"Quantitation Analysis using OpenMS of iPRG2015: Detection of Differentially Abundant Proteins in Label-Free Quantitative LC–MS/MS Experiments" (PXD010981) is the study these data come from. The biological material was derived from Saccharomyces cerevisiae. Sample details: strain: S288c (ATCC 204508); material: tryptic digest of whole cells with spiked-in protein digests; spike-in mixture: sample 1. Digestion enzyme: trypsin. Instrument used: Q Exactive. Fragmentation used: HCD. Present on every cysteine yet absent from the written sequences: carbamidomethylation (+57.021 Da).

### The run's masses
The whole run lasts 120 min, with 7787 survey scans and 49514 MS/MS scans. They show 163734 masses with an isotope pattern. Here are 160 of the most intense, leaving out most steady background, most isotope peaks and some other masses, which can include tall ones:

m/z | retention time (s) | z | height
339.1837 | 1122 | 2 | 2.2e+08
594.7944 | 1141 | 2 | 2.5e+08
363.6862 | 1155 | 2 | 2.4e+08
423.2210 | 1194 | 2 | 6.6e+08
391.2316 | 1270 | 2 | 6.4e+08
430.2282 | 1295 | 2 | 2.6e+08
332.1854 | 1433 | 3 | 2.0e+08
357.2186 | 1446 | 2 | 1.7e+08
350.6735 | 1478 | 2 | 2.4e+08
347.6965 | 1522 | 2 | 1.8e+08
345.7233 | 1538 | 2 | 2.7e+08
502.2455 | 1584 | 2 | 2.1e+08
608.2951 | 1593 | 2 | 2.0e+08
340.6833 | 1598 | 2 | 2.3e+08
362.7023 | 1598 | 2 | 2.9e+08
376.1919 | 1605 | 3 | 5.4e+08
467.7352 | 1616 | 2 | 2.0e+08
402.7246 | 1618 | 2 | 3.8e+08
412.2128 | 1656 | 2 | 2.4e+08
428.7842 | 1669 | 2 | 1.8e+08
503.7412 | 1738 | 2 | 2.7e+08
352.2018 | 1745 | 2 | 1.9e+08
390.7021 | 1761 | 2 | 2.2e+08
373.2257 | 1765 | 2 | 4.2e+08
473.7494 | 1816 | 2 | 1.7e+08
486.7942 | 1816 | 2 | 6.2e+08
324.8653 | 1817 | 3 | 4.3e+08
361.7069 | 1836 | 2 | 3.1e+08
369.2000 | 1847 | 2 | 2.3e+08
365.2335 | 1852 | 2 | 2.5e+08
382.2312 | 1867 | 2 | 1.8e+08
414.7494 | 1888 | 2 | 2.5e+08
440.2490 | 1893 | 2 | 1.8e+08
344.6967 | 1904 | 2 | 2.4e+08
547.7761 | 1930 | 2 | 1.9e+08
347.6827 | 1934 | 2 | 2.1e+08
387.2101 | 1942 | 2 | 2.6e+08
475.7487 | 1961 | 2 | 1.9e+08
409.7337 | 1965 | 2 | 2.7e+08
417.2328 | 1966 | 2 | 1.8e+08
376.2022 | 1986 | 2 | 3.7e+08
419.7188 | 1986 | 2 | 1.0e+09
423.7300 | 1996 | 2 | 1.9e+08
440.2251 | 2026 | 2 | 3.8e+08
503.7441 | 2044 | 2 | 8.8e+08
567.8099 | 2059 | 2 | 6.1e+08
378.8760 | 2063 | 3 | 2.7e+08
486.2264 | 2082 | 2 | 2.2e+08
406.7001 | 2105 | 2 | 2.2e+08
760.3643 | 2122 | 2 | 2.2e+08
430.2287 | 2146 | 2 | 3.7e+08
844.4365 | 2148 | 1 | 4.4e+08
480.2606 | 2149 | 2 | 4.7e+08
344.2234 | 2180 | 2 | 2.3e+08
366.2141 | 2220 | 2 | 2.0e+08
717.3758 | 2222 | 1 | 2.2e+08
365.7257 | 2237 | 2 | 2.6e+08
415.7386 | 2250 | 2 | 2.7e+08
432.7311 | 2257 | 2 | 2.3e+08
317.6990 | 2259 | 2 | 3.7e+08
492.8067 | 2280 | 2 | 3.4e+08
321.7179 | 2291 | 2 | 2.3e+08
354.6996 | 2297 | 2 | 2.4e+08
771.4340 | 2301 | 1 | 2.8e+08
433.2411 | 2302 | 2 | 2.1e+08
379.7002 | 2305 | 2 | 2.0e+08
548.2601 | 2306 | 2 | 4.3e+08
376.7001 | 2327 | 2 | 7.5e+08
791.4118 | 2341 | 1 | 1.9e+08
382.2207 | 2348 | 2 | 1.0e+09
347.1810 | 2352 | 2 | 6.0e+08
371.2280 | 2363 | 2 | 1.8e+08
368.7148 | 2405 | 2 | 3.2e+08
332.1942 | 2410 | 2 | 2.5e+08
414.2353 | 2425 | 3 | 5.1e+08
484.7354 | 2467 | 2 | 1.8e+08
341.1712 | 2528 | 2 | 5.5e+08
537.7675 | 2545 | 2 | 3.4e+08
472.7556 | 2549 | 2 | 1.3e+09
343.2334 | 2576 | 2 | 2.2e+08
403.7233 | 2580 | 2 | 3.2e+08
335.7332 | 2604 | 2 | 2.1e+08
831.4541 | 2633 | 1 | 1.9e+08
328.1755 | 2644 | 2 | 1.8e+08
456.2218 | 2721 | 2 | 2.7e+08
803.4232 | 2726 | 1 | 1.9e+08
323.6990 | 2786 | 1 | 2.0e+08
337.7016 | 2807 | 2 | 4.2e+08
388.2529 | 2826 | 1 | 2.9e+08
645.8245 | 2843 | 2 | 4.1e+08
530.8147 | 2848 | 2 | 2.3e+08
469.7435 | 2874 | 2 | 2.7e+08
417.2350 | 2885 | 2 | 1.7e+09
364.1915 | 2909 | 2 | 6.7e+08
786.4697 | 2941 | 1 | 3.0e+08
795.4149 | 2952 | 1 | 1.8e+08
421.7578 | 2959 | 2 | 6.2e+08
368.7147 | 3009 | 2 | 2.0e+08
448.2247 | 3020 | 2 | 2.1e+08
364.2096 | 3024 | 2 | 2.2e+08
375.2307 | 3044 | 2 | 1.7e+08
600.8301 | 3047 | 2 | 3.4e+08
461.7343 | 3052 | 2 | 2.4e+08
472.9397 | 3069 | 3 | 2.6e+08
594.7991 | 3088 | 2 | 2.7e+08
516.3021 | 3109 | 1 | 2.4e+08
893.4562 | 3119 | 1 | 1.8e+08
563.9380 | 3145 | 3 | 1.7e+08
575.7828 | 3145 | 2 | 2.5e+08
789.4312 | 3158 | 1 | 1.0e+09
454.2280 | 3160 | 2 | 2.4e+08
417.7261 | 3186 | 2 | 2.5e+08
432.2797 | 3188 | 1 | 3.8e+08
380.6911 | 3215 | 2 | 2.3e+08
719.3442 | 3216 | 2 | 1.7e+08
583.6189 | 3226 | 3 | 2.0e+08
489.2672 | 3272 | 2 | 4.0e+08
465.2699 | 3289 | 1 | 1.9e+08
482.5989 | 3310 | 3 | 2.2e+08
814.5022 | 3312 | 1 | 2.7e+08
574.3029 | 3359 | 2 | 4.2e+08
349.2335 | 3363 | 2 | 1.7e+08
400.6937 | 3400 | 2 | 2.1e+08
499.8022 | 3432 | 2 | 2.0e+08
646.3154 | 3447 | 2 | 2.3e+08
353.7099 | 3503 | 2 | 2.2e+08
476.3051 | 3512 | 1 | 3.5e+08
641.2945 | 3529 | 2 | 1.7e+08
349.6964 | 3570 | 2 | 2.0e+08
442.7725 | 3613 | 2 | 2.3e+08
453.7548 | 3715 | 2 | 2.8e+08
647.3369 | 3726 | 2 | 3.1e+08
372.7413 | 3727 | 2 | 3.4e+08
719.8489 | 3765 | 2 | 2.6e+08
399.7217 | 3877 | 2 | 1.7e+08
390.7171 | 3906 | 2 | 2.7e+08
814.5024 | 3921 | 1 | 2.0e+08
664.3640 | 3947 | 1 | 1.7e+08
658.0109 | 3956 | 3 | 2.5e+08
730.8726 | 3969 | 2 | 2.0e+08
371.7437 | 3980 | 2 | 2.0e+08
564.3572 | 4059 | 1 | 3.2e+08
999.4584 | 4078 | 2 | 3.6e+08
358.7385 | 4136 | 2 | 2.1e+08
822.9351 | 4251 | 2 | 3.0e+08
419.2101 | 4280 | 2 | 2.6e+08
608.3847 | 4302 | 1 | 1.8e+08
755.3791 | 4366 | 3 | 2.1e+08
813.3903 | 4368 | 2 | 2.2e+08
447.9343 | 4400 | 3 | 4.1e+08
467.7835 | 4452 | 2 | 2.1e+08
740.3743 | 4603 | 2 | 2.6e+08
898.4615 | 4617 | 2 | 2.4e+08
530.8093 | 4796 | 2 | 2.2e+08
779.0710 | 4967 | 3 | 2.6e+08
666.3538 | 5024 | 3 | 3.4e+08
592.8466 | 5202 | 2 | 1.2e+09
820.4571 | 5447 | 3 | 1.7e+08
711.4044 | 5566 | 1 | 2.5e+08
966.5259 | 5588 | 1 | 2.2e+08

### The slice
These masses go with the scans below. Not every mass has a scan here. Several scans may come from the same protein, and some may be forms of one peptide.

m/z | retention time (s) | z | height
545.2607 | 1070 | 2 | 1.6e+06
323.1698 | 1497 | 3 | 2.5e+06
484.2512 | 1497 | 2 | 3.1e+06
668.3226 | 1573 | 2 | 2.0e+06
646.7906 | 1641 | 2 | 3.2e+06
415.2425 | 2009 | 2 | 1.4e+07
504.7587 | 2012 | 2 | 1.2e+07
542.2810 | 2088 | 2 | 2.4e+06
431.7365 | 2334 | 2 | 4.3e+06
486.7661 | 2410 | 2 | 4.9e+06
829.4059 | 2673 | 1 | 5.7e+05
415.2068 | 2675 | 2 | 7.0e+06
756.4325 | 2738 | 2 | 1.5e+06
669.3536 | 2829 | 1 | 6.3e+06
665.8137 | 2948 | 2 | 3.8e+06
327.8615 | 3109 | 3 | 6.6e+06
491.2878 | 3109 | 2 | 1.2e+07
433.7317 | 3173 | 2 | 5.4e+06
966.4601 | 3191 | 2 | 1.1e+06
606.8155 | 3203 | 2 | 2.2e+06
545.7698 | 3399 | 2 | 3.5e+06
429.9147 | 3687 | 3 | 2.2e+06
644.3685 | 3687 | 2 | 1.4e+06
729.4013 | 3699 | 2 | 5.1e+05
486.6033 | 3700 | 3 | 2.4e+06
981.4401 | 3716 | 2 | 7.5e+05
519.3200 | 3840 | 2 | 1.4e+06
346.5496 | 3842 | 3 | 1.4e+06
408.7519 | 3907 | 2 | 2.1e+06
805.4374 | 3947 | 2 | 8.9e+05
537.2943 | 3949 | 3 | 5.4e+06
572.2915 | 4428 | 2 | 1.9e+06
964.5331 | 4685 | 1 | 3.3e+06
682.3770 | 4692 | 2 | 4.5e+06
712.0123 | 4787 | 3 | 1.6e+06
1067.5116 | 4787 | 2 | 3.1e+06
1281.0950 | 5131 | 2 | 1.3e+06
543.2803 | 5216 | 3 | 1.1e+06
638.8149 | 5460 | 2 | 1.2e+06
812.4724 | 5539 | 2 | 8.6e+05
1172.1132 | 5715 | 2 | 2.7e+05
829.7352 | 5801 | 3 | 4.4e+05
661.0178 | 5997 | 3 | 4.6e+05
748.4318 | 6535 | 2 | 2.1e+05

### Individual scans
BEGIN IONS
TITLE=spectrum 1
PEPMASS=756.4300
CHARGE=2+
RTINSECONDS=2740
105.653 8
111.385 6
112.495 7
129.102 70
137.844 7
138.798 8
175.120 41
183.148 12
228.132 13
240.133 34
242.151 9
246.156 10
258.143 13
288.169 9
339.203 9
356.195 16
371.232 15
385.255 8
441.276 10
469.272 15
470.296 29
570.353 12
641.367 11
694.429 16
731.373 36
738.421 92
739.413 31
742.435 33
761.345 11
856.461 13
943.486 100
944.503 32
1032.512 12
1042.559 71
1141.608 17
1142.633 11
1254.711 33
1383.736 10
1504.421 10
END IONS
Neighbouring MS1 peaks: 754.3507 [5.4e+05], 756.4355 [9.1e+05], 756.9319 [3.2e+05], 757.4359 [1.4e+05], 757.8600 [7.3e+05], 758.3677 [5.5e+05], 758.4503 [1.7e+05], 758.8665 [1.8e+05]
Identified fragments:
y1: 175.12
y3: 385.26
y7: 641.37
y8: 742.44
y9: 856.46
y10: 943.49
y11: 1042.56
y13: 1254.71
y14: 1383.74
b2: 258.14
b3: 371.23
b4: 470.30
b2-H2O: 240.13
internal-GAPL: 339.20
Candidate: KEIVVSNTAGGAPLR
Certainty: secure
Protein: Protein transport protein SEC24 (SEC24, P40482)

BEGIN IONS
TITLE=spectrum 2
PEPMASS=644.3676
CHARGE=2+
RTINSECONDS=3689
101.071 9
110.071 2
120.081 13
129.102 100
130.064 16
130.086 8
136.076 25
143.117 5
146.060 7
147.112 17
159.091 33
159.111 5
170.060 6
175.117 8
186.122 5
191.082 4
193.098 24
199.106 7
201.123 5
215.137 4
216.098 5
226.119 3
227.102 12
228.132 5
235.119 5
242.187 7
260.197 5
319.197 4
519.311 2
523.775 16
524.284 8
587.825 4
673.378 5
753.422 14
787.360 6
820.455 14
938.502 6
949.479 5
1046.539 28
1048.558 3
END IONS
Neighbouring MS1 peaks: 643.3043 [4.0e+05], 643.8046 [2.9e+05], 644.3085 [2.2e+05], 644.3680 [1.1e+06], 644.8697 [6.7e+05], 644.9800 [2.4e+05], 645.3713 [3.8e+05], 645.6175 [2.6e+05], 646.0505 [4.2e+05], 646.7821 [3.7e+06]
Identified fragments:
y1: 147.11
y2: 260.20
y6: 673.38
y7: 820.46
y9: 1046.54
y9++: 523.78
y10++: 587.83
b2: 242.19
y1-H2O: 129.10
y1-NH3: 130.09
Imm-F: 120.08
Candidate: IKPEFAENVLK
Certainty: secure
Protein: Phosphopantothenate--cysteine ligase CAB2 (CAB2, P40506)

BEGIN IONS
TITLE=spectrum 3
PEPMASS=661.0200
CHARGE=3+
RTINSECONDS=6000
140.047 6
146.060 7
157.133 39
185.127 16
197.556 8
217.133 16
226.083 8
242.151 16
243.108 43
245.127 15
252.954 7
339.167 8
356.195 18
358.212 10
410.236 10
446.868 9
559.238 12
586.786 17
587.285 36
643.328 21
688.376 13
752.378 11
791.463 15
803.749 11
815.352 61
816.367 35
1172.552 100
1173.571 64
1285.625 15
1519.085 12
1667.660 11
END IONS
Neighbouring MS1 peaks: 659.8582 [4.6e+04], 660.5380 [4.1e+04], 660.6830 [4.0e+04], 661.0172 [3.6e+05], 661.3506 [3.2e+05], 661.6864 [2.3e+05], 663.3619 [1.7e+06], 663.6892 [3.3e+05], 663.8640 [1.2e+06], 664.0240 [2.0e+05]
Identified fragments:
y4: 559.24
y7: 815.35
y10: 1172.55
y10++: 586.79
y11: 1285.63
y11++: 643.33
b2: 185.13
b3: 242.15
y2-NH3: 245.13
b8-H2O: 791.46
a2: 157.13
internal-NQ: 243.11
internal-LPF: 358.21
Candidate: ALGVNQLLPFINAACHSR
Certainty: probable
Protein: U2 snRNP component HSH155 (HSH155, P49955)

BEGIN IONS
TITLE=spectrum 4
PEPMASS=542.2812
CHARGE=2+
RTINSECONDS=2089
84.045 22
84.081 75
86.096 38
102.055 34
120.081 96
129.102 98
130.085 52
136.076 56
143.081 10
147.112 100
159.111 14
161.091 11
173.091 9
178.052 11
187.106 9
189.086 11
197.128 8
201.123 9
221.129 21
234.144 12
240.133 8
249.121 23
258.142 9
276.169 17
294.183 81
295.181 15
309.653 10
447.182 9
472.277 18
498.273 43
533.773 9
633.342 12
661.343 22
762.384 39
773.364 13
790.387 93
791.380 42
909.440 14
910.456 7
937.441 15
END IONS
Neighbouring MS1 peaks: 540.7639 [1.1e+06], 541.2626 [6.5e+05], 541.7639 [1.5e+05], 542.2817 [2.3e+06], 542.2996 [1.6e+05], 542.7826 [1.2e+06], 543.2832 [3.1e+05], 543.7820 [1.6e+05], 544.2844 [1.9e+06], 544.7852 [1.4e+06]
Identified fragments:
y1: 147.11
y2: 294.18
b4: 498.27
b5: 661.34
b6: 790.39
b7: 937.44
y1-H2O: 129.10
y1-NH3: 130.09
y2-H2O: 276.17
y7-H2O: 909.44
b6-NH3: 773.36
a5: 633.34
a6: 762.38
precursor-NH3++: 533.77
Imm-E-H2O: 84.05
Imm-K-NH3: 84.08
Imm-L/I: 86.10
Imm-E: 102.06
Imm-F: 120.08
Imm-Y: 136.08
Candidate: RINNYEFK
Certainty: secure
Protein: Arginine--tRNA ligase, cytoplasmic (YDR341C, Q05506)

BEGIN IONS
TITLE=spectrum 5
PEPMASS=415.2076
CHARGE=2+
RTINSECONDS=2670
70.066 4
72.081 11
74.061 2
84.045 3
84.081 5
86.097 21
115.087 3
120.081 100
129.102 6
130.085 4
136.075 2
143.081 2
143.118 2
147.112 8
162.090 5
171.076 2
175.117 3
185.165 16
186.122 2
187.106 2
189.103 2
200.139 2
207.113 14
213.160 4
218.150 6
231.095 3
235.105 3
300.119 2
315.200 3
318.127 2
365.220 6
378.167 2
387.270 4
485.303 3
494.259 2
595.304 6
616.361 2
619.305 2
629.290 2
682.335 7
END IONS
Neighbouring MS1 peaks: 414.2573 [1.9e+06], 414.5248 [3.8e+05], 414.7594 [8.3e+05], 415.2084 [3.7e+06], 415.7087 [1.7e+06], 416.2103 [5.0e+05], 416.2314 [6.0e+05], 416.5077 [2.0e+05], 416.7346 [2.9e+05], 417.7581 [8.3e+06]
Identified fragments:
y1: 147.11
y2: 218.15
y3: 365.22
y4: 494.26
y5: 595.30
y6: 682.34
b2: 235.11
y1-H2O: 129.10
y1-NH3: 130.09
y2-H2O: 200.14
a2: 207.11
internal-TE: 231.10
internal-STE-H2O: 300.12
internal-STE: 318.13
internal-TEF: 378.17
Imm-T: 74.06
Imm-E-H2O: 84.05
Imm-K-NH3: 84.08
Imm-F: 120.08
Candidate: FSTEFAK
Certainty: secure
Protein: Protein transport protein SEC24 (SEC24, P40482)

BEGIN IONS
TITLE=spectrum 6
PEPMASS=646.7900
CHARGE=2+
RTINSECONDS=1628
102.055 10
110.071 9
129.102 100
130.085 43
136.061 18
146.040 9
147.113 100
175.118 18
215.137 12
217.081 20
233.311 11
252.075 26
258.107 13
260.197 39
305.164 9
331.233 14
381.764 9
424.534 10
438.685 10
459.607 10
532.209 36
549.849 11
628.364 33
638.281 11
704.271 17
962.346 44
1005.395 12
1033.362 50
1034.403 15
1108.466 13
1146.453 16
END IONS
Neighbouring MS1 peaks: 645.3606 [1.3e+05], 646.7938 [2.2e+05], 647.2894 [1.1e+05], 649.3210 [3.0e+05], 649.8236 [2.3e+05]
Identified fragments:
y1: 147.11
y2: 260.20
y3: 331.23
b4: 532.21
b6: 704.27
b8: 962.35
b10: 1146.45
y1-H2O: 129.10
y1-NH3: 130.09
precursor-NH3++: 638.28
Imm-E: 102.06
Candidate: RMEDGDEEALK
Certainty: secure
Protein: Arginine--tRNA ligase, cytoplasmic (YDR341C, Q05506)

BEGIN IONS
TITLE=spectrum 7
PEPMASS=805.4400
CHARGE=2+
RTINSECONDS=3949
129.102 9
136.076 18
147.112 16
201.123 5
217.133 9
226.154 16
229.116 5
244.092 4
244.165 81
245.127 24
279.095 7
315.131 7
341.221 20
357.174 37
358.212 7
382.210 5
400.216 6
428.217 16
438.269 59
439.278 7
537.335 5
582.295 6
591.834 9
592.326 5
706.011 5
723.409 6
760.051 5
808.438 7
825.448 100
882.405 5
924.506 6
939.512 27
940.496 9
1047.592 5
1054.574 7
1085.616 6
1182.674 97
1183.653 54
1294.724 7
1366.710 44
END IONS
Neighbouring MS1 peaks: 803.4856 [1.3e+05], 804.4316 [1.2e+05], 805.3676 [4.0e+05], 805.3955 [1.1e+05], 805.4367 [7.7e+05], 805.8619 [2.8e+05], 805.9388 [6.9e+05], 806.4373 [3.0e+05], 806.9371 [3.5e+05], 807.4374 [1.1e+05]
Identified fragments:
y1: 147.11
y2: 244.17
y7: 825.45
y9: 1085.62
y10: 1182.67
y10++: 591.83
b2: 229.12
b3: 357.17
b4: 428.22
b12: 1366.71
y1-H2O: 129.10
y2-H2O: 226.15
y7-NH3: 808.44
a2: 201.12
a4: 400.22
internal-PF-CO: 217.13
internal-DQ: 244.09
internal-PF: 245.13
internal-DQA: 315.13
internal-PFI: 358.21
internal-PNVRD: 582.30
Candidate: LDQAPFIPNVRDPK
Certainty: secure
Protein: Transcription elongation factor SPT6 (SPT6, P23615)

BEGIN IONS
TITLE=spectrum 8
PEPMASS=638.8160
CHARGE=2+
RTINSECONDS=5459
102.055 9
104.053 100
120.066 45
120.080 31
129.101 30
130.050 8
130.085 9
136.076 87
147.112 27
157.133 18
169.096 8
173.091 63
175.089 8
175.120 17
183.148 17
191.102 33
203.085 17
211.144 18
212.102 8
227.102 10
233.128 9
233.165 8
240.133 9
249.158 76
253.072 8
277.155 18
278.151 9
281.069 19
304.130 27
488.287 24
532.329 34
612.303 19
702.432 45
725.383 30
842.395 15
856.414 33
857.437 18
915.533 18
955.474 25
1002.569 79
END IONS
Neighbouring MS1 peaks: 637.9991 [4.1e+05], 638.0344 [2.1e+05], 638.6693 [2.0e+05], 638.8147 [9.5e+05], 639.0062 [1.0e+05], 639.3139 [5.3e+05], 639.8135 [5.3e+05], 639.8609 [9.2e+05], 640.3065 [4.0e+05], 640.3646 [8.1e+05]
Identified fragments:
y1: 120.07
y2: 191.10
b2: 211.14
b8: 725.38
b9: 856.41
b10: 955.47
y1-H2O: 102.06
y2-H2O: 173.09
y3-H2O: 304.13
a2: 183.15
internal-PAA: 240.13
Imm-M: 104.05
Candidate: LPAASLGDMVMAT
Certainty: secure
Protein: Large ribosomal subunit protein uL14A (RPL23A, P0CX41)

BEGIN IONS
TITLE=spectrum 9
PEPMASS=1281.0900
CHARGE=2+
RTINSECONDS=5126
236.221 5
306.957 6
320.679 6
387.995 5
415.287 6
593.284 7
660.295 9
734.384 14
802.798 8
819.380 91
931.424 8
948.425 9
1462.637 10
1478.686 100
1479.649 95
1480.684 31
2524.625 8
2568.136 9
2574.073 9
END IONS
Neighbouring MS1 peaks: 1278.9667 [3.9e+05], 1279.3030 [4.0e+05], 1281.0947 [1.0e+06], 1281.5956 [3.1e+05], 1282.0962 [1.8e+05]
Identified fragments: no assignments
Candidate: no reliable match

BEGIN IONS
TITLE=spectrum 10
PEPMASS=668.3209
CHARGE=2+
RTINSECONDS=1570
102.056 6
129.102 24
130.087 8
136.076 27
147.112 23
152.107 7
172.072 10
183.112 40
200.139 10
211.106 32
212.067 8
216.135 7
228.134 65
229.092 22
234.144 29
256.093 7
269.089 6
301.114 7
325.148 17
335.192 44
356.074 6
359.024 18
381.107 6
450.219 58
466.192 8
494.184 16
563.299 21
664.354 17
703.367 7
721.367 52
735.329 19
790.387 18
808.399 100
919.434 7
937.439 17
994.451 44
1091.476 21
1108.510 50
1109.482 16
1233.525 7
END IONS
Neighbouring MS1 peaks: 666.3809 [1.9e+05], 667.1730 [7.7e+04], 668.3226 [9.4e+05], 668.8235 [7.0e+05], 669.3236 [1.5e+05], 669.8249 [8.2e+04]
Identified fragments:
y1: 147.11
y2: 234.14
y3: 335.19
y4: 450.22
y5: 563.30
y6: 664.35
y7: 721.37
y8: 808.40
y9: 937.44
y10: 994.45
y11: 1108.51
b2: 228.13
y1-H2O: 129.10
y1-NH3: 130.09
y2-H2O: 216.14
y7-H2O: 703.37
y8-H2O: 790.39
y9-H2O: 919.43
y11-NH3: 1091.48
b2-NH3: 211.11
b3-NH3: 325.15
a2: 200.14
internal-NG: 172.07
internal-NN: 229.09
internal-NGE: 301.11
Imm-E: 102.06
Candidate: LNNGESGTIDTSK
Certainty: secure
Protein: mRNA stability protein IGO1 (IGO1, P53897)

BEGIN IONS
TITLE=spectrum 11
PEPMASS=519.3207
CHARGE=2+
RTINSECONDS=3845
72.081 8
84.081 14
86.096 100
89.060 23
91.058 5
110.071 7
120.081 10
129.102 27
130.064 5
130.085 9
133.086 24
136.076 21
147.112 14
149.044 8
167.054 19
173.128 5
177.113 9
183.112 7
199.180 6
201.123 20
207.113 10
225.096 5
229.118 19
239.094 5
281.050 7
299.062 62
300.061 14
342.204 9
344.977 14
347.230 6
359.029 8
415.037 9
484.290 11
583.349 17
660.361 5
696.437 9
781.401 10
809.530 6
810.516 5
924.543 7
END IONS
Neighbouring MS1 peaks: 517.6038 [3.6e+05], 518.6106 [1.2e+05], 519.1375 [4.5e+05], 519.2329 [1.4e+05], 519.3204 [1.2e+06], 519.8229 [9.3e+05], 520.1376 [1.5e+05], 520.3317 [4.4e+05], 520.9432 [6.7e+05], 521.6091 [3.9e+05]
Identified fragments:
y1: 147.11
y3: 347.23
y4: 484.29
y5: 583.35
y6: 696.44
y7: 809.53
y8: 924.54
b2: 229.12
b3: 342.20
y1-H2O: 129.10
y1-NH3: 130.09
a2: 201.12
internal-HS: 225.10
Imm-V: 72.08
Imm-K-NH3: 84.08
Imm-L/I: 86.10
Imm-H: 110.07
Candidate: LDLIVHSLK
Certainty: secure
Protein: Porphobilinogen deaminase (HEM3, P28789)

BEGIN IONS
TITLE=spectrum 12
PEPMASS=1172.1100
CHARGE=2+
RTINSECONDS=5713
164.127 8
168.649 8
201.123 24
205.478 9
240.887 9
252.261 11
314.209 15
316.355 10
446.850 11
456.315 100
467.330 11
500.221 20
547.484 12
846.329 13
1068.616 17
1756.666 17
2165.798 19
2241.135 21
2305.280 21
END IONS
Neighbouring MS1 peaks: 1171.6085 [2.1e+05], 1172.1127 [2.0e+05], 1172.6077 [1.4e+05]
Identified fragments: no assignments
Candidate: not identified

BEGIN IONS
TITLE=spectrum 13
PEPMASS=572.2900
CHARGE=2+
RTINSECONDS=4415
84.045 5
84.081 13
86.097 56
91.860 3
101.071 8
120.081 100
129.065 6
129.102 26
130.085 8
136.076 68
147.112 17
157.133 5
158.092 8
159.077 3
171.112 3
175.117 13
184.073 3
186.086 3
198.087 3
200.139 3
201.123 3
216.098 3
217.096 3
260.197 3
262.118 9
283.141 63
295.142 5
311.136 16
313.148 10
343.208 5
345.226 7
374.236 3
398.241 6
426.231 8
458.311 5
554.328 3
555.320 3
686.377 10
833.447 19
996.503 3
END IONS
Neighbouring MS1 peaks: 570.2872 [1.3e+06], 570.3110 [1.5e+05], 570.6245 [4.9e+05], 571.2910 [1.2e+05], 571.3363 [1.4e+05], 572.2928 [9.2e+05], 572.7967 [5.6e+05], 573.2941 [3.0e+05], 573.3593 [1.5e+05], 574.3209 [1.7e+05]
Identified fragments:
y1: 147.11
y2: 260.20
y3: 374.24
y6: 686.38
y7: 833.45
y8: 996.50
b2: 311.14
y1-H2O: 129.10
y1-NH3: 130.09
y5-H2O: 554.33
y5-NH3: 555.32
a2: 283.14
internal-FN: 262.12
internal-NPT: 313.15
internal-PTNI: 426.23
Imm-K-NH3: 84.08
Imm-L/I: 86.10
Imm-F: 120.08
Imm-Y: 136.08
Candidate: FYFNPTNIK
Certainty: probable
Protein: Glucan endo-1,3-beta-D-glucosidase 2 (ACF2, Q12168)

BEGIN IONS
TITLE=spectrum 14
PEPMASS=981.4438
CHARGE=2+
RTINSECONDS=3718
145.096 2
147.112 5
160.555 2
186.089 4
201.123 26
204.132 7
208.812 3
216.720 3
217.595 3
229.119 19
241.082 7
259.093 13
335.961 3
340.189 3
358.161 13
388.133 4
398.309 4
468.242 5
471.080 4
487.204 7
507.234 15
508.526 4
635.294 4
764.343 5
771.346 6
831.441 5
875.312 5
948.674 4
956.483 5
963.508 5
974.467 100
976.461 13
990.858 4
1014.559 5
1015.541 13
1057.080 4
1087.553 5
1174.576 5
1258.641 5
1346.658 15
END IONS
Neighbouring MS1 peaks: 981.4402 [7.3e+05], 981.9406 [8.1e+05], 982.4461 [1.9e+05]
Identified fragments:
y1: 147.11
y2: 204.13
y5: 507.23
y6: 635.29
y7: 764.34
y9: 974.47
y10: 1087.55
y11: 1174.58
y13: 1346.66
b2: 229.12
b3: 358.16
b4: 487.20
b8: 875.31
y9-H2O: 956.48
a2: 201.12
internal-EEE: 388.13
internal-PLEQ: 468.24
Candidate: DIEEEGDSIPLEQSTN[+0.9840]GK
Certainty: probable
Protein: Arginine--tRNA ligase, cytoplasmic (YDR341C, Q05506)

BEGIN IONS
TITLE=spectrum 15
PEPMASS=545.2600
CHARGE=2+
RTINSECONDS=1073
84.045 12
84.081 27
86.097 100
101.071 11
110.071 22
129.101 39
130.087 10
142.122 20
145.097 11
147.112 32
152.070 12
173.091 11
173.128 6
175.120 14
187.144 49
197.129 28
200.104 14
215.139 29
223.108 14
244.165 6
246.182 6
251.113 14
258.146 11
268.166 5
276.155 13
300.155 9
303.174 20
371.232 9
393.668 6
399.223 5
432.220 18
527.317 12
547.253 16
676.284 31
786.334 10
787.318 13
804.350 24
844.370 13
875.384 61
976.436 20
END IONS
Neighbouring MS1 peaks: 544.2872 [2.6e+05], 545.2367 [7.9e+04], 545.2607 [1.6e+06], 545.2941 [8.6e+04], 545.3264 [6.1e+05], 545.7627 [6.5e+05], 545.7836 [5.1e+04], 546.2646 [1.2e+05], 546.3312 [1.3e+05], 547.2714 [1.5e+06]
Identified fragments:
y1: 175.12
y2: 303.17
y3: 432.22
y4: 547.25
y5: 676.28
y6: 804.35
y7: 875.38
y8: 976.44
b2: 215.14
y6-H2O: 786.33
y6-NH3: 787.32
y6-H2O++: 393.67
b2-H2O: 197.13
b3-H2O: 268.17
a2: 187.14
internal-TA-CO: 145.10
internal-TA: 173.09
internal-AQ: 200.10
Imm-E-H2O: 84.05
Imm-L/I: 86.10
Imm-Q: 101.07
Candidate: ITAQEDEQR
Certainty: secure
Protein: Epsin-2 (ENT2, Q05785)

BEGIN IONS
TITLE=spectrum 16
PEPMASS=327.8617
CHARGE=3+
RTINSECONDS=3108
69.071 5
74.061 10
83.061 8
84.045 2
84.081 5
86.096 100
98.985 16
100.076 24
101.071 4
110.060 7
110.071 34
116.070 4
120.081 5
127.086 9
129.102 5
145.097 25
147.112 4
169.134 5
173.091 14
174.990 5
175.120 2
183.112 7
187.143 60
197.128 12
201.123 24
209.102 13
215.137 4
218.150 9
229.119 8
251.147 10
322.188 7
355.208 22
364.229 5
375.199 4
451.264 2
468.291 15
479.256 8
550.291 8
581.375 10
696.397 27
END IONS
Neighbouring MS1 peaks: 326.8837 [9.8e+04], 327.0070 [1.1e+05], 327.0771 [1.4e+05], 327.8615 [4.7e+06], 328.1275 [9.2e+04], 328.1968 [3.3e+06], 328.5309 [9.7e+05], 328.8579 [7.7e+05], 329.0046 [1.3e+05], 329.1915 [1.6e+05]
Identified fragments:
y1: 147.11
y1++: 74.06
y2: 218.15
y3: 355.21
y4: 468.29
y5: 581.38
y6: 696.40
b2: 173.09
y1-H2O: 129.10
y2-NH3: 201.12
y4-NH3: 451.26
a2: 145.10
precursor-NH3+++: 322.19
internal-TI-CO: 187.14
internal-TI-H2O: 197.13
internal-HA: 209.10
internal-TI: 215.14
internal-ID: 229.12
internal-DILH: 479.26
Imm-K-NH3: 84.08
Imm-L/I: 86.10
Imm-H: 110.07
Candidate: ATIDILHAK
Certainty: secure
Protein: Protein ERP1 (ERP1, Q05359)

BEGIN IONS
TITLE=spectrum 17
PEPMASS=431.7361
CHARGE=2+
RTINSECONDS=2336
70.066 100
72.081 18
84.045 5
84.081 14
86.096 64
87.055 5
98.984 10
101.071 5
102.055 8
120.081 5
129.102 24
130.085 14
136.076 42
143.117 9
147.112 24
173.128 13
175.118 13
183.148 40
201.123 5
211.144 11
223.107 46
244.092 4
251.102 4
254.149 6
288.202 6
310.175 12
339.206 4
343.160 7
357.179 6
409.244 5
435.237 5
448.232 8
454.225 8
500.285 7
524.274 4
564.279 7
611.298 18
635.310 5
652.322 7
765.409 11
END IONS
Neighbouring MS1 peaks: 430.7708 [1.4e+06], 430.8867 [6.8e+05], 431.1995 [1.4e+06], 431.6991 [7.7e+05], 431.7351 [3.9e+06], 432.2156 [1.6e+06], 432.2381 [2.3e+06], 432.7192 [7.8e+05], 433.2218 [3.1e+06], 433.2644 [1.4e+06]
Identified fragments: no assignments
Candidate: none found

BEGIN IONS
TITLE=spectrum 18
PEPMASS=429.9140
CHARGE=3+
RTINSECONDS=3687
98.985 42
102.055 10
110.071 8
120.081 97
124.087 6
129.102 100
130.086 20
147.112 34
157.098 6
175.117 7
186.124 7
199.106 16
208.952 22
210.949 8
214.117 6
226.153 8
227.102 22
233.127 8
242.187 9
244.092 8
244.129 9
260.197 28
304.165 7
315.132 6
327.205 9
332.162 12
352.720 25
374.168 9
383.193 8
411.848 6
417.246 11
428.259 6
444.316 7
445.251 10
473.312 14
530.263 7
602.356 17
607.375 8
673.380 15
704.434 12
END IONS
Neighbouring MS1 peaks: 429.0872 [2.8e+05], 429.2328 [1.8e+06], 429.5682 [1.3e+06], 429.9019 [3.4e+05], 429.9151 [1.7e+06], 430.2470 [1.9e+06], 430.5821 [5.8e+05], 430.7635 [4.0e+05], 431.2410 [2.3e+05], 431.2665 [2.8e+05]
Same neutral mass as scan 2, in a different charge state and at about the same time. The peaks in common include scan 2's b2, y1, y2 and y6.
Identified fragments:
y1: 147.11
y2: 260.20
y4: 473.31
y5: 602.36
y6: 673.38
b2: 242.19
y1-H2O: 129.10
y1-NH3: 130.09
internal-AEN: 315.13
internal-NVL: 327.21
Imm-E: 102.06
Imm-F: 120.08
Candidate: IKPEFAENVLK
Certainty: secure
Protein: Phosphopantothenate--cysteine ligase CAB2 (CAB2, P40506)

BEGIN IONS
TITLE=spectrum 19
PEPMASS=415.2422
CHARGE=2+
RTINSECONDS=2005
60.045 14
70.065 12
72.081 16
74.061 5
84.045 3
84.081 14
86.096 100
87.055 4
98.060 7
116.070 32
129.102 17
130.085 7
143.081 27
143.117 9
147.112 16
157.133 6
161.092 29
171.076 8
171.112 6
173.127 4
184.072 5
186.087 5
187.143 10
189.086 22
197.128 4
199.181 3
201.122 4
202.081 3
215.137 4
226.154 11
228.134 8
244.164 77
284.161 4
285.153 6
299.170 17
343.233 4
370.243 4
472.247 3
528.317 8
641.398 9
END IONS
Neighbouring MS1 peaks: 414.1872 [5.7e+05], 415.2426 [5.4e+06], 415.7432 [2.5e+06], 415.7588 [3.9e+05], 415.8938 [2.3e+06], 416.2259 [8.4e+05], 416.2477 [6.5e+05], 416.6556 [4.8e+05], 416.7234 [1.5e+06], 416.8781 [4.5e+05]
Identified fragments:
y1: 147.11
y2: 244.16
y3: 343.23
y5: 528.32
y6: 641.40
b2: 189.09
y1-H2O: 129.10
y1-NH3: 130.09
y2-H2O: 226.15
b2-H2O: 171.08
b3-H2O: 284.16
a1: 60.05
a2: 161.09
internal-AV-CO: 143.12
internal-AV: 171.11
internal-NA: 186.09
internal-TL-CO: 187.14
internal-VP: 197.13
internal-TL: 215.14
internal-LN: 228.13
internal-NAV: 285.15
internal-LNA: 299.17
Imm-P: 70.07
Imm-V: 72.08
Imm-T: 74.06
Imm-K-NH3: 84.08
Imm-L/I: 86.10
Imm-N: 87.06
Candidate: STLNAVPK
Certainty: secure
Protein: Protein transport protein SEC24 (SEC24, P40482)

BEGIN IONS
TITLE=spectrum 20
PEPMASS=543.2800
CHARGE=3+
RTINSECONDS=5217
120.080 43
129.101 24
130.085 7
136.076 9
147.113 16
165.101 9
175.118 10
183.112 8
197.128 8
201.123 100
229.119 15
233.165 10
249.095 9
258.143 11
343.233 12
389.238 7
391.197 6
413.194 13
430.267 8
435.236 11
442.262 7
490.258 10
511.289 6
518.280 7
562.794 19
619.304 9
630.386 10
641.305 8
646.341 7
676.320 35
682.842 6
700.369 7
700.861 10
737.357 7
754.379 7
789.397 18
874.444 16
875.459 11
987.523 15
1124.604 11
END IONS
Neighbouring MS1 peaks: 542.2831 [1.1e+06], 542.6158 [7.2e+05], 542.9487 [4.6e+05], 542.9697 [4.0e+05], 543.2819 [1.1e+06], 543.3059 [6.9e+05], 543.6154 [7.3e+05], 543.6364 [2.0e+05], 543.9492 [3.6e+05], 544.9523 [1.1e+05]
Identified fragments:
y1: 147.11
y3: 389.24
y4: 518.28
y5: 646.34
y7: 874.44
y8: 987.52
y9: 1124.60
y9++: 562.79
y11++: 700.37
b2: 229.12
b5: 641.31
b6: 754.38
y1-H2O: 129.10
y1-NH3: 130.09
y2-H2O: 258.14
b6-NH3: 737.36
a2: 201.12
internal-FQH: 413.19
Imm-F: 120.08
Candidate: DLFQHIDIQELEK
Certainty: secure
Protein: Transcription elongation factor SPT6 (SPT6, P23615)

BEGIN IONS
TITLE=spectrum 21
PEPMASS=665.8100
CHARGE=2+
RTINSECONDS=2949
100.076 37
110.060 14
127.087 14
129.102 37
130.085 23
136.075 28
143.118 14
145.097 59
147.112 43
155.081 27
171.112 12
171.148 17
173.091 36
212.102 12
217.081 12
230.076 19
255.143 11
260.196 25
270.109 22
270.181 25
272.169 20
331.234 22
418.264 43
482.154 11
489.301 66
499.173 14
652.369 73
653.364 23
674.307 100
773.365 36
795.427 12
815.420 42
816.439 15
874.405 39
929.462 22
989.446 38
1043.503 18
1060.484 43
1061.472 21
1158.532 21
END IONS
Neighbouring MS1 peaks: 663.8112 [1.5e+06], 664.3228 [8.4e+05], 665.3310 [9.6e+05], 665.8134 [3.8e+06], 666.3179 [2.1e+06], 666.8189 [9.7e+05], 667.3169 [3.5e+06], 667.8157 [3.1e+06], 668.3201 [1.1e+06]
Identified fragments:
y1: 147.11
y2: 260.20
y3: 331.23
y4: 418.26
y5: 489.30
y6: 652.37
y7: 815.42
y8: 929.46
y9: 1043.50
y10: 1158.53
b2: 173.09
y1-H2O: 129.10
y1-NH3: 130.09
b2-H2O: 155.08
b3-H2O: 270.11
b5-NH3: 499.17
a2: 145.10
internal-TD: 217.08
internal-DN: 230.08
Imm-Y: 136.08
Candidate: ATDNNYYASALK
Certainty: probable
Protein: Transcription elongation factor SPT6 (SPT6, P23615)

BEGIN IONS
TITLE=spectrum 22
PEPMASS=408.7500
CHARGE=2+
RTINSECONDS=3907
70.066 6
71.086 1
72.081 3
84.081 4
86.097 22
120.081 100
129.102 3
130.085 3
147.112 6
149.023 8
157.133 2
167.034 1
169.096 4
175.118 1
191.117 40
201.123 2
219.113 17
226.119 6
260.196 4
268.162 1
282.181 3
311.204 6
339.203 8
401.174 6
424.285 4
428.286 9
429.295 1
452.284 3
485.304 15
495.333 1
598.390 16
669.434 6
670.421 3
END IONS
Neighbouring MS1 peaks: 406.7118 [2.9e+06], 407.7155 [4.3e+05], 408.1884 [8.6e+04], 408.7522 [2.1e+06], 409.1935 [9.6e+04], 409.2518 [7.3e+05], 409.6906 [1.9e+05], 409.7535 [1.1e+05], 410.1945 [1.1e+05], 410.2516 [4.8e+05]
Identified fragments:
y1: 147.11
y2: 260.20
y4: 428.29
y5: 485.30
y6: 598.39
b2: 219.11
y1-H2O: 129.10
y1-NH3: 130.09
a2: 191.12
internal-PA: 169.10
internal-GPA: 226.12
internal-LGP: 268.16
internal-PAL: 282.18
internal-ALGP: 339.20
Imm-P: 70.07
Imm-K-NH3: 84.08
Imm-L/I: 86.10
Imm-F: 120.08
Candidate: FALGPALK
Certainty: secure
Protein: Protein transport protein SEC24 (SEC24, P40482) (or a close relative)

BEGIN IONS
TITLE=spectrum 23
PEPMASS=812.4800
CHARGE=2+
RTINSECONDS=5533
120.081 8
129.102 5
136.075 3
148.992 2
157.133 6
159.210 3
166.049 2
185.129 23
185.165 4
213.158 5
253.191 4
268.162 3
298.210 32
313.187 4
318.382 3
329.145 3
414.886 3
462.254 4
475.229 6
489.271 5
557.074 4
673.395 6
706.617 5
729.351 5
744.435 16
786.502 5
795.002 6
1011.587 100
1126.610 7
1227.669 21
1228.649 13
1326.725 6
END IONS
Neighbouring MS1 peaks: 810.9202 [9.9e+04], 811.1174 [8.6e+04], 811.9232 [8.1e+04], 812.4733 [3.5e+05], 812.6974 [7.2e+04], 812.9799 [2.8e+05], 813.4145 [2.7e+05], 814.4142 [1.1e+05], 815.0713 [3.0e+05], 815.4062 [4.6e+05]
Identified fragments:
y5: 489.27
y7: 673.40
y8: 744.44
y11: 1011.59
y12: 1126.61
y13: 1227.67
y14: 1326.73
b2: 185.13
b3: 298.21
a2: 157.13
internal-IV-CO: 185.17
internal-IV: 213.16
internal-PGI: 268.16
internal-GIAA: 313.19
Candidate: ALIVTDPGIAAIGLSGR
Certainty: probable
Protein: Alcohol dehydrogenase 4 (ADH4, P10127)

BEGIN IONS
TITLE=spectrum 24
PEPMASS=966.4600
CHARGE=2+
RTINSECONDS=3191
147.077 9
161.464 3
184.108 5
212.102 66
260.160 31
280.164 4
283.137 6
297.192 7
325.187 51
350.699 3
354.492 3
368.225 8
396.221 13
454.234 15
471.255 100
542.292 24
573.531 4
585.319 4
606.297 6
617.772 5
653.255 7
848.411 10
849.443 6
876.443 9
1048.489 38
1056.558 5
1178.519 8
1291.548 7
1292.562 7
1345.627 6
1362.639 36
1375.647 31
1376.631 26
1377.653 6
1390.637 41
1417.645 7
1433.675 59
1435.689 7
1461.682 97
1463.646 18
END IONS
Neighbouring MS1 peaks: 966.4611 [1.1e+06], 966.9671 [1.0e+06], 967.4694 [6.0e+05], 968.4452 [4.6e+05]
Identified fragments: no assignments
Candidate: unidentified

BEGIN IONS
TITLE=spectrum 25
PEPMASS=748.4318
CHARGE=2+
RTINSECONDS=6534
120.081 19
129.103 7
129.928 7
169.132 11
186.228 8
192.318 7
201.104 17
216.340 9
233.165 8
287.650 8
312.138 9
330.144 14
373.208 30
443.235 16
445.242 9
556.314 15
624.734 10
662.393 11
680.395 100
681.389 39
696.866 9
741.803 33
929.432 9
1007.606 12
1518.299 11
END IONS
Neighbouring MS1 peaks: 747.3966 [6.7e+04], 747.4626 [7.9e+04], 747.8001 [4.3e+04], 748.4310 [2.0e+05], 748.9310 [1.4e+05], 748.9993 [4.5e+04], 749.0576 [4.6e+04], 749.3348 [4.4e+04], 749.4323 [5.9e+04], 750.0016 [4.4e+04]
Identified fragments:
y3: 373.21
y6: 680.40
y9: 1007.61
y1-H2O: 129.10
y6-H2O: 662.39
a2: 233.17
internal-PMTL: 443.24
internal-PMTLI: 556.31
Imm-F: 120.08
Candidate: LFPMTLIPPIPEK
Certainty: probable
Protein: Autophagy-related protein 20 (ATG20, Q07528)

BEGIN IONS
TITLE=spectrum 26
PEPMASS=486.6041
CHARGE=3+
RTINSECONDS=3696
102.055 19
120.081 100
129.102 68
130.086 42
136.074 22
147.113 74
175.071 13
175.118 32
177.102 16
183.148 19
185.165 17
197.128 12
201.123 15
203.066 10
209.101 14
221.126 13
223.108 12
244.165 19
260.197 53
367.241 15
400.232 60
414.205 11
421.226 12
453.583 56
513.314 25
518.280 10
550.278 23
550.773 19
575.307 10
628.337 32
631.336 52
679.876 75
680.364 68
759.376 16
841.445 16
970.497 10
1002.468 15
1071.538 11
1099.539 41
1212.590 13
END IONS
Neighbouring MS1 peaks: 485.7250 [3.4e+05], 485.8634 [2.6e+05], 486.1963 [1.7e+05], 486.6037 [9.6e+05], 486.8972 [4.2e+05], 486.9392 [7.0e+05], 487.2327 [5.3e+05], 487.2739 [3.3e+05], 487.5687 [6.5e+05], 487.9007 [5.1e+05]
Identified fragments:
y1: 147.11
y2: 260.20
y4: 518.28
y10++: 631.34
y11++: 679.88
y11+++: 453.58
b2: 197.13
y1-H2O: 129.10
y1-NH3: 130.09
internal-PLR: 367.24
Imm-E: 102.06
Imm-F: 120.08
Candidate: VPLRPFTEEEIK
Certainty: probable
Protein: Damage-control phosphatase YMR027W (YMR027W, Q04371)

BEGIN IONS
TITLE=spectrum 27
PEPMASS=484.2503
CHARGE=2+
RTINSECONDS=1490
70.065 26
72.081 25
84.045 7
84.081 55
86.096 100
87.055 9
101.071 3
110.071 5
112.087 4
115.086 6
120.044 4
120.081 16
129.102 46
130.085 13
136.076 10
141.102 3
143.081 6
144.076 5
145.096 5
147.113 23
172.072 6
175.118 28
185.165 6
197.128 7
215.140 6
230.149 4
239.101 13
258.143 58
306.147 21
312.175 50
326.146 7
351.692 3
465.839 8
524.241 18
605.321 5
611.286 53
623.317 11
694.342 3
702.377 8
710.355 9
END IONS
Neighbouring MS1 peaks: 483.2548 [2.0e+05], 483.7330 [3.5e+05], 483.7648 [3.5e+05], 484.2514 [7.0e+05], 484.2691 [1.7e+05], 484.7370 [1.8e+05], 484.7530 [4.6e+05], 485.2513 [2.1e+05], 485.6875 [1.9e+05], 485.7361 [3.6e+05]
Identified fragments:
y1: 175.12
y2: 312.18
y5: 611.29
y5++: 306.15
y6: 710.36
b3: 258.14
a3: 230.15
internal-VP: 197.13
Imm-P: 70.07
Imm-V: 72.08
Imm-L/I: 86.10
Imm-H: 110.07
Imm-R-NH3: 112.09
Candidate: SGIVPSDHR
Certainty: probable
Protein: Protein transport protein SEC24 (SEC24, P40482)

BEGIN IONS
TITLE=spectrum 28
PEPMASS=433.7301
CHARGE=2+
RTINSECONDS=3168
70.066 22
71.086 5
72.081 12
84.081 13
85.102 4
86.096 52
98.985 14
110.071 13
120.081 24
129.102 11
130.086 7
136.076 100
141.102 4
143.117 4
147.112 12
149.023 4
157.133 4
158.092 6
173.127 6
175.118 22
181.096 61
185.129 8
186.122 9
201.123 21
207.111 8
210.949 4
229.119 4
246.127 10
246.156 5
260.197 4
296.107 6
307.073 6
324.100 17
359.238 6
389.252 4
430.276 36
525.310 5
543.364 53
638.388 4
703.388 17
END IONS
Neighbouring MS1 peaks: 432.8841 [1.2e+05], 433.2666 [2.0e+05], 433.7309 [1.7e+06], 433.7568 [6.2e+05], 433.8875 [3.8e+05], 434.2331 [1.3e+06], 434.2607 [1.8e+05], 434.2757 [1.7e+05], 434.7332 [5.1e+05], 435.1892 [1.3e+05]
Identified fragments:
y1: 175.12
y2: 246.16
y3: 359.24
y4: 430.28
y5: 543.36
y6: 703.39
b2: 324.10
y1-NH3: 158.09
a2: 296.11
internal-IA-CO: 157.13
internal-IA: 185.13
Imm-L/I: 86.10
Imm-Y: 136.08
Candidate: YCIALAR
Certainty: secure
Protein: Transcription elongation factor SPT6 (SPT6, P23615)

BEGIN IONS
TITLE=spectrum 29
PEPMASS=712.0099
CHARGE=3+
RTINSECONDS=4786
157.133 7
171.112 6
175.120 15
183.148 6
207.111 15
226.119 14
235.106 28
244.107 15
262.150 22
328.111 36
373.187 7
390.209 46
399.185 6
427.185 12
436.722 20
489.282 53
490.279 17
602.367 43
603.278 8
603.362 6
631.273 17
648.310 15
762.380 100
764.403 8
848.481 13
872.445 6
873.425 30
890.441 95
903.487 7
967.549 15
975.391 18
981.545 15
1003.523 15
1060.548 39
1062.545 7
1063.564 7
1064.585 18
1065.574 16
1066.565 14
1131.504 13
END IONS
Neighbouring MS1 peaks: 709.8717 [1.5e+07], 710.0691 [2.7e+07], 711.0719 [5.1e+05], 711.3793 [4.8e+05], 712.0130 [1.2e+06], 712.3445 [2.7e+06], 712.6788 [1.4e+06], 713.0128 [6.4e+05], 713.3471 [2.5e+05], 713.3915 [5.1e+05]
Identified fragments:
y1: 175.12
y2: 262.15
y3: 390.21
y4: 489.28
y5: 602.37
y6: 762.38
y7: 890.44
y8: 1003.52
y9: 1060.55
b2: 235.11
b6: 648.31
b9: 975.39
b11: 1131.50
y3-NH3: 373.19
y7-H2O: 872.45
y7-NH3: 873.43
y7-H2O++: 436.72
b6-NH3: 631.27
a2: 207.11
internal-AV: 171.11
internal-PDD: 328.11
internal-PDDV: 427.19
Candidate: YAVENAPDDVGIQCLVQSR
Certainty: secure
Protein: 2-isopropylmalate synthase 2, mitochondrial (LEU9, Q12166)

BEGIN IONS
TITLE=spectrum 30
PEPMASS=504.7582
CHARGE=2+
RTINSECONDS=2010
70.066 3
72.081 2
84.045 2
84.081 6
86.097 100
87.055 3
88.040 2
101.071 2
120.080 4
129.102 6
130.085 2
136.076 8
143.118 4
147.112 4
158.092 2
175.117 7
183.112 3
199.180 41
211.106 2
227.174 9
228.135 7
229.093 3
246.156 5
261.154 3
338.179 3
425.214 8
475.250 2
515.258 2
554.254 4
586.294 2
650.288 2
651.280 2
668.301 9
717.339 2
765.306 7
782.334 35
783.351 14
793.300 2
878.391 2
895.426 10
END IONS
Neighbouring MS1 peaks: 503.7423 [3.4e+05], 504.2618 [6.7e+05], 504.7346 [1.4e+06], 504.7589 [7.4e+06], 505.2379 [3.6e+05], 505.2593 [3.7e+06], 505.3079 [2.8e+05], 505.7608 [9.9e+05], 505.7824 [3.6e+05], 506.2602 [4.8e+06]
Identified fragments:
y1: 175.12
y2: 338.18
y3: 425.21
y4: 554.25
y5: 668.30
y6: 782.33
y7: 895.43
b2: 227.17
y1-NH3: 158.09
y5-H2O: 650.29
y5-NH3: 651.28
y6-NH3: 765.31
y7-NH3: 878.39
a2: 199.18
internal-LN: 228.14
internal-NN: 229.09
Imm-E-H2O: 84.05
Imm-L/I: 86.10
Imm-N: 87.06
Imm-Y: 136.08
Candidate: ILNNESYR
Certainty: secure
Protein: Protein transport protein SEC24 (SEC24, P40482)

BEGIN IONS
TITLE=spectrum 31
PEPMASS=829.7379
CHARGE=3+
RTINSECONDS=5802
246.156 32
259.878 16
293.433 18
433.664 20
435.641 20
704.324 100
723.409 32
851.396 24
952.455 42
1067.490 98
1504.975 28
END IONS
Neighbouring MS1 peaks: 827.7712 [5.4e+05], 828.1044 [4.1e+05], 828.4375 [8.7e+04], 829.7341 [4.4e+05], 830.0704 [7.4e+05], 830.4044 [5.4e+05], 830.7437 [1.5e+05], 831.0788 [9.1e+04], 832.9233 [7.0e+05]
Identified fragments:
y2: 246.16
y7: 704.32
y8: 851.40
y9: 952.46
y10: 1067.49
Candidate: YSDLNTLLATGTGIDTFGNTGEAR
Certainty: uncertain
Protein: Epsin-2 (ENT2, Q05785), if the peptide is right

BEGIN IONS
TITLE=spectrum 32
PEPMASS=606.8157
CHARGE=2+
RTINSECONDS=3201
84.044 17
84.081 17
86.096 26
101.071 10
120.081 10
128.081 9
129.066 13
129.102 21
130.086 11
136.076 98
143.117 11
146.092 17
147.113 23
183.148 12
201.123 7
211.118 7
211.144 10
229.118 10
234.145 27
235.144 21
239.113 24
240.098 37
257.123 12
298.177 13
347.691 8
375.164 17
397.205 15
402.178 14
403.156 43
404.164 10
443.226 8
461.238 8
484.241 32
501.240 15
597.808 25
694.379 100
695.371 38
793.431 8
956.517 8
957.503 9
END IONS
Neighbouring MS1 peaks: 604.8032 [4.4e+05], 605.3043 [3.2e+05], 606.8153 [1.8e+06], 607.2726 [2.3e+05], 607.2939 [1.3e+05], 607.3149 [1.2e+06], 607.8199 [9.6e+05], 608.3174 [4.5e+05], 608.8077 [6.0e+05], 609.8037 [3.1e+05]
Identified fragments:
y1: 147.11
y2: 234.15
y3: 397.21
y4: 484.24
y6: 694.38
y6++: 347.69
y7: 793.43
y8: 956.52
b2: 257.12
y1-H2O: 129.10
y1-NH3: 130.09
b2-H2O: 239.11
b2-NH3: 240.10
b3-H2O: 402.18
b3-NH3: 403.16
b4-H2O: 501.24
a1: 101.07
precursor-H2O++: 597.81
internal-PI-CO: 183.15
internal-IS: 201.12
internal-PI: 211.14
internal-PIS: 298.18
internal-PISY: 461.24
Imm-Q-NH3: 84.04
Imm-K-NH3: 84.08
Imm-L/I: 86.10
Imm-Y: 136.08
Candidate: QQYVPISYSK
Certainty: secure
Protein: Transcription elongation factor SPT6 (SPT6, P23615)

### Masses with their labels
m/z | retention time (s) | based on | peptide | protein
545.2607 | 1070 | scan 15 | ITAQEDEQR | ENT2
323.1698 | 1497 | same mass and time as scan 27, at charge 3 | SGIVPSDHR | SEC24
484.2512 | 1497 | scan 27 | SGIVPSDHR | SEC24
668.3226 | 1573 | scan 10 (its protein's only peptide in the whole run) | LNNGESGTIDTSK | IGO1 (rests on one peptide)
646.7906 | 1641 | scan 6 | RMEDGDEEALK | YDR341C
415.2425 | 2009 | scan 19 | STLNAVPK | SEC24
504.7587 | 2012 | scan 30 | ILNNESYR | SEC24
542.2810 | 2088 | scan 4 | RINNYEFK | YDR341C
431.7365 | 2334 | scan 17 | unlabelled | -
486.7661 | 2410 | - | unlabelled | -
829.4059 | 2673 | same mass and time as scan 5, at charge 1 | FSTEFAK | SEC24
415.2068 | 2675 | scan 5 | FSTEFAK | SEC24
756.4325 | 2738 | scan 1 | KEIVVSNTAGGAPLR | SEC24
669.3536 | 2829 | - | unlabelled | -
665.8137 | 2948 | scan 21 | ATDNNYYASALK | SPT6
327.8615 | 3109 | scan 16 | ATIDILHAK | ERP1
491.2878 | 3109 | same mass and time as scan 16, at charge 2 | ATIDILHAK | ERP1
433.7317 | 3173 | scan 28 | YCIALAR | SPT6
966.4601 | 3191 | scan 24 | unlabelled | -
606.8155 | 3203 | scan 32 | QQYVPISYSK | SPT6
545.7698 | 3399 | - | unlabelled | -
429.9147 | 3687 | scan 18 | IKPEFAENVLK | CAB2
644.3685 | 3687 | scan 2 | IKPEFAENVLK | CAB2
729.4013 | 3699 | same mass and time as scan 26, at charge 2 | VPLRPFTEEEIK | YMR027W
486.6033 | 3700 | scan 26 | VPLRPFTEEEIK | YMR027W
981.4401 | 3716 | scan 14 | DIEEEGDSIPLEQSTN[+0.9840]GK | YDR341C
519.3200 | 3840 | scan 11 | LDLIVHSLK | HEM3
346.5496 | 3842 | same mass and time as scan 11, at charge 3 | LDLIVHSLK | HEM3
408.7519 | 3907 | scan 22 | FALGPALK | SEC24 (or a close relative)
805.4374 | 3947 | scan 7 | LDQAPFIPNVRDPK | SPT6
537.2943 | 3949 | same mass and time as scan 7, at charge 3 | LDQAPFIPNVRDPK | SPT6
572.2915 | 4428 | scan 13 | FYFNPTNIK | ACF2
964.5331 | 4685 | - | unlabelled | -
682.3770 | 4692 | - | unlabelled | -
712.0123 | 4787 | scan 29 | YAVENAPDDVGIQCLVQSR | LEU9
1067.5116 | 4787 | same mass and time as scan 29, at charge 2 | YAVENAPDDVGIQCLVQSR | LEU9
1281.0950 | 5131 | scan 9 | unlabelled | -
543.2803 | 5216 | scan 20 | DLFQHIDIQELEK | SPT6
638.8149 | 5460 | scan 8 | LPAASLGDMVMAT | RPL23A
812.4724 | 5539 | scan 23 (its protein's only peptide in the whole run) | ALIVTDPGIAAIGLSGR | ADH4 (rests on one peptide)
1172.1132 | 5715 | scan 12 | unlabelled | -
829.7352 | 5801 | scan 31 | YSDLNTLLATGTGIDTFGNTGEAR (uncertain) | ENT2, if the peptide is right
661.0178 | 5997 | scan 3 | ALGVNQLLPFINAACHSR | HSH155
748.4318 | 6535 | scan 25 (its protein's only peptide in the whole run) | LFPMTLIPPIPEK | ATG20 (rests on one peptide)

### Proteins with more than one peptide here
- Scans 1, 5, 19, 22, 27 and 30: 6 peptides of Protein transport protein SEC24 (SEC24, P40482). These scans cover residues 184-191, 422-429, 540-546, 688-702, 725-733 and 907-914 of its 926 residues. 1 of the peptides could also come from a close relative.
- Scans 4, 6 and 14: 3 peptides of Arginine--tRNA ligase, cytoplasmic (YDR341C, Q05506). These scans cover residues 230-247, 254-264 and 467-474 of its 607 residues.
- Scans 7, 20, 21, 28 and 32: 5 peptides of Transcription elongation factor SPT6 (SPT6, P23615). These scans cover residues 733-746, 876-882, 938-949, 1211-1220 and 1300-1312 of its 1451 residues.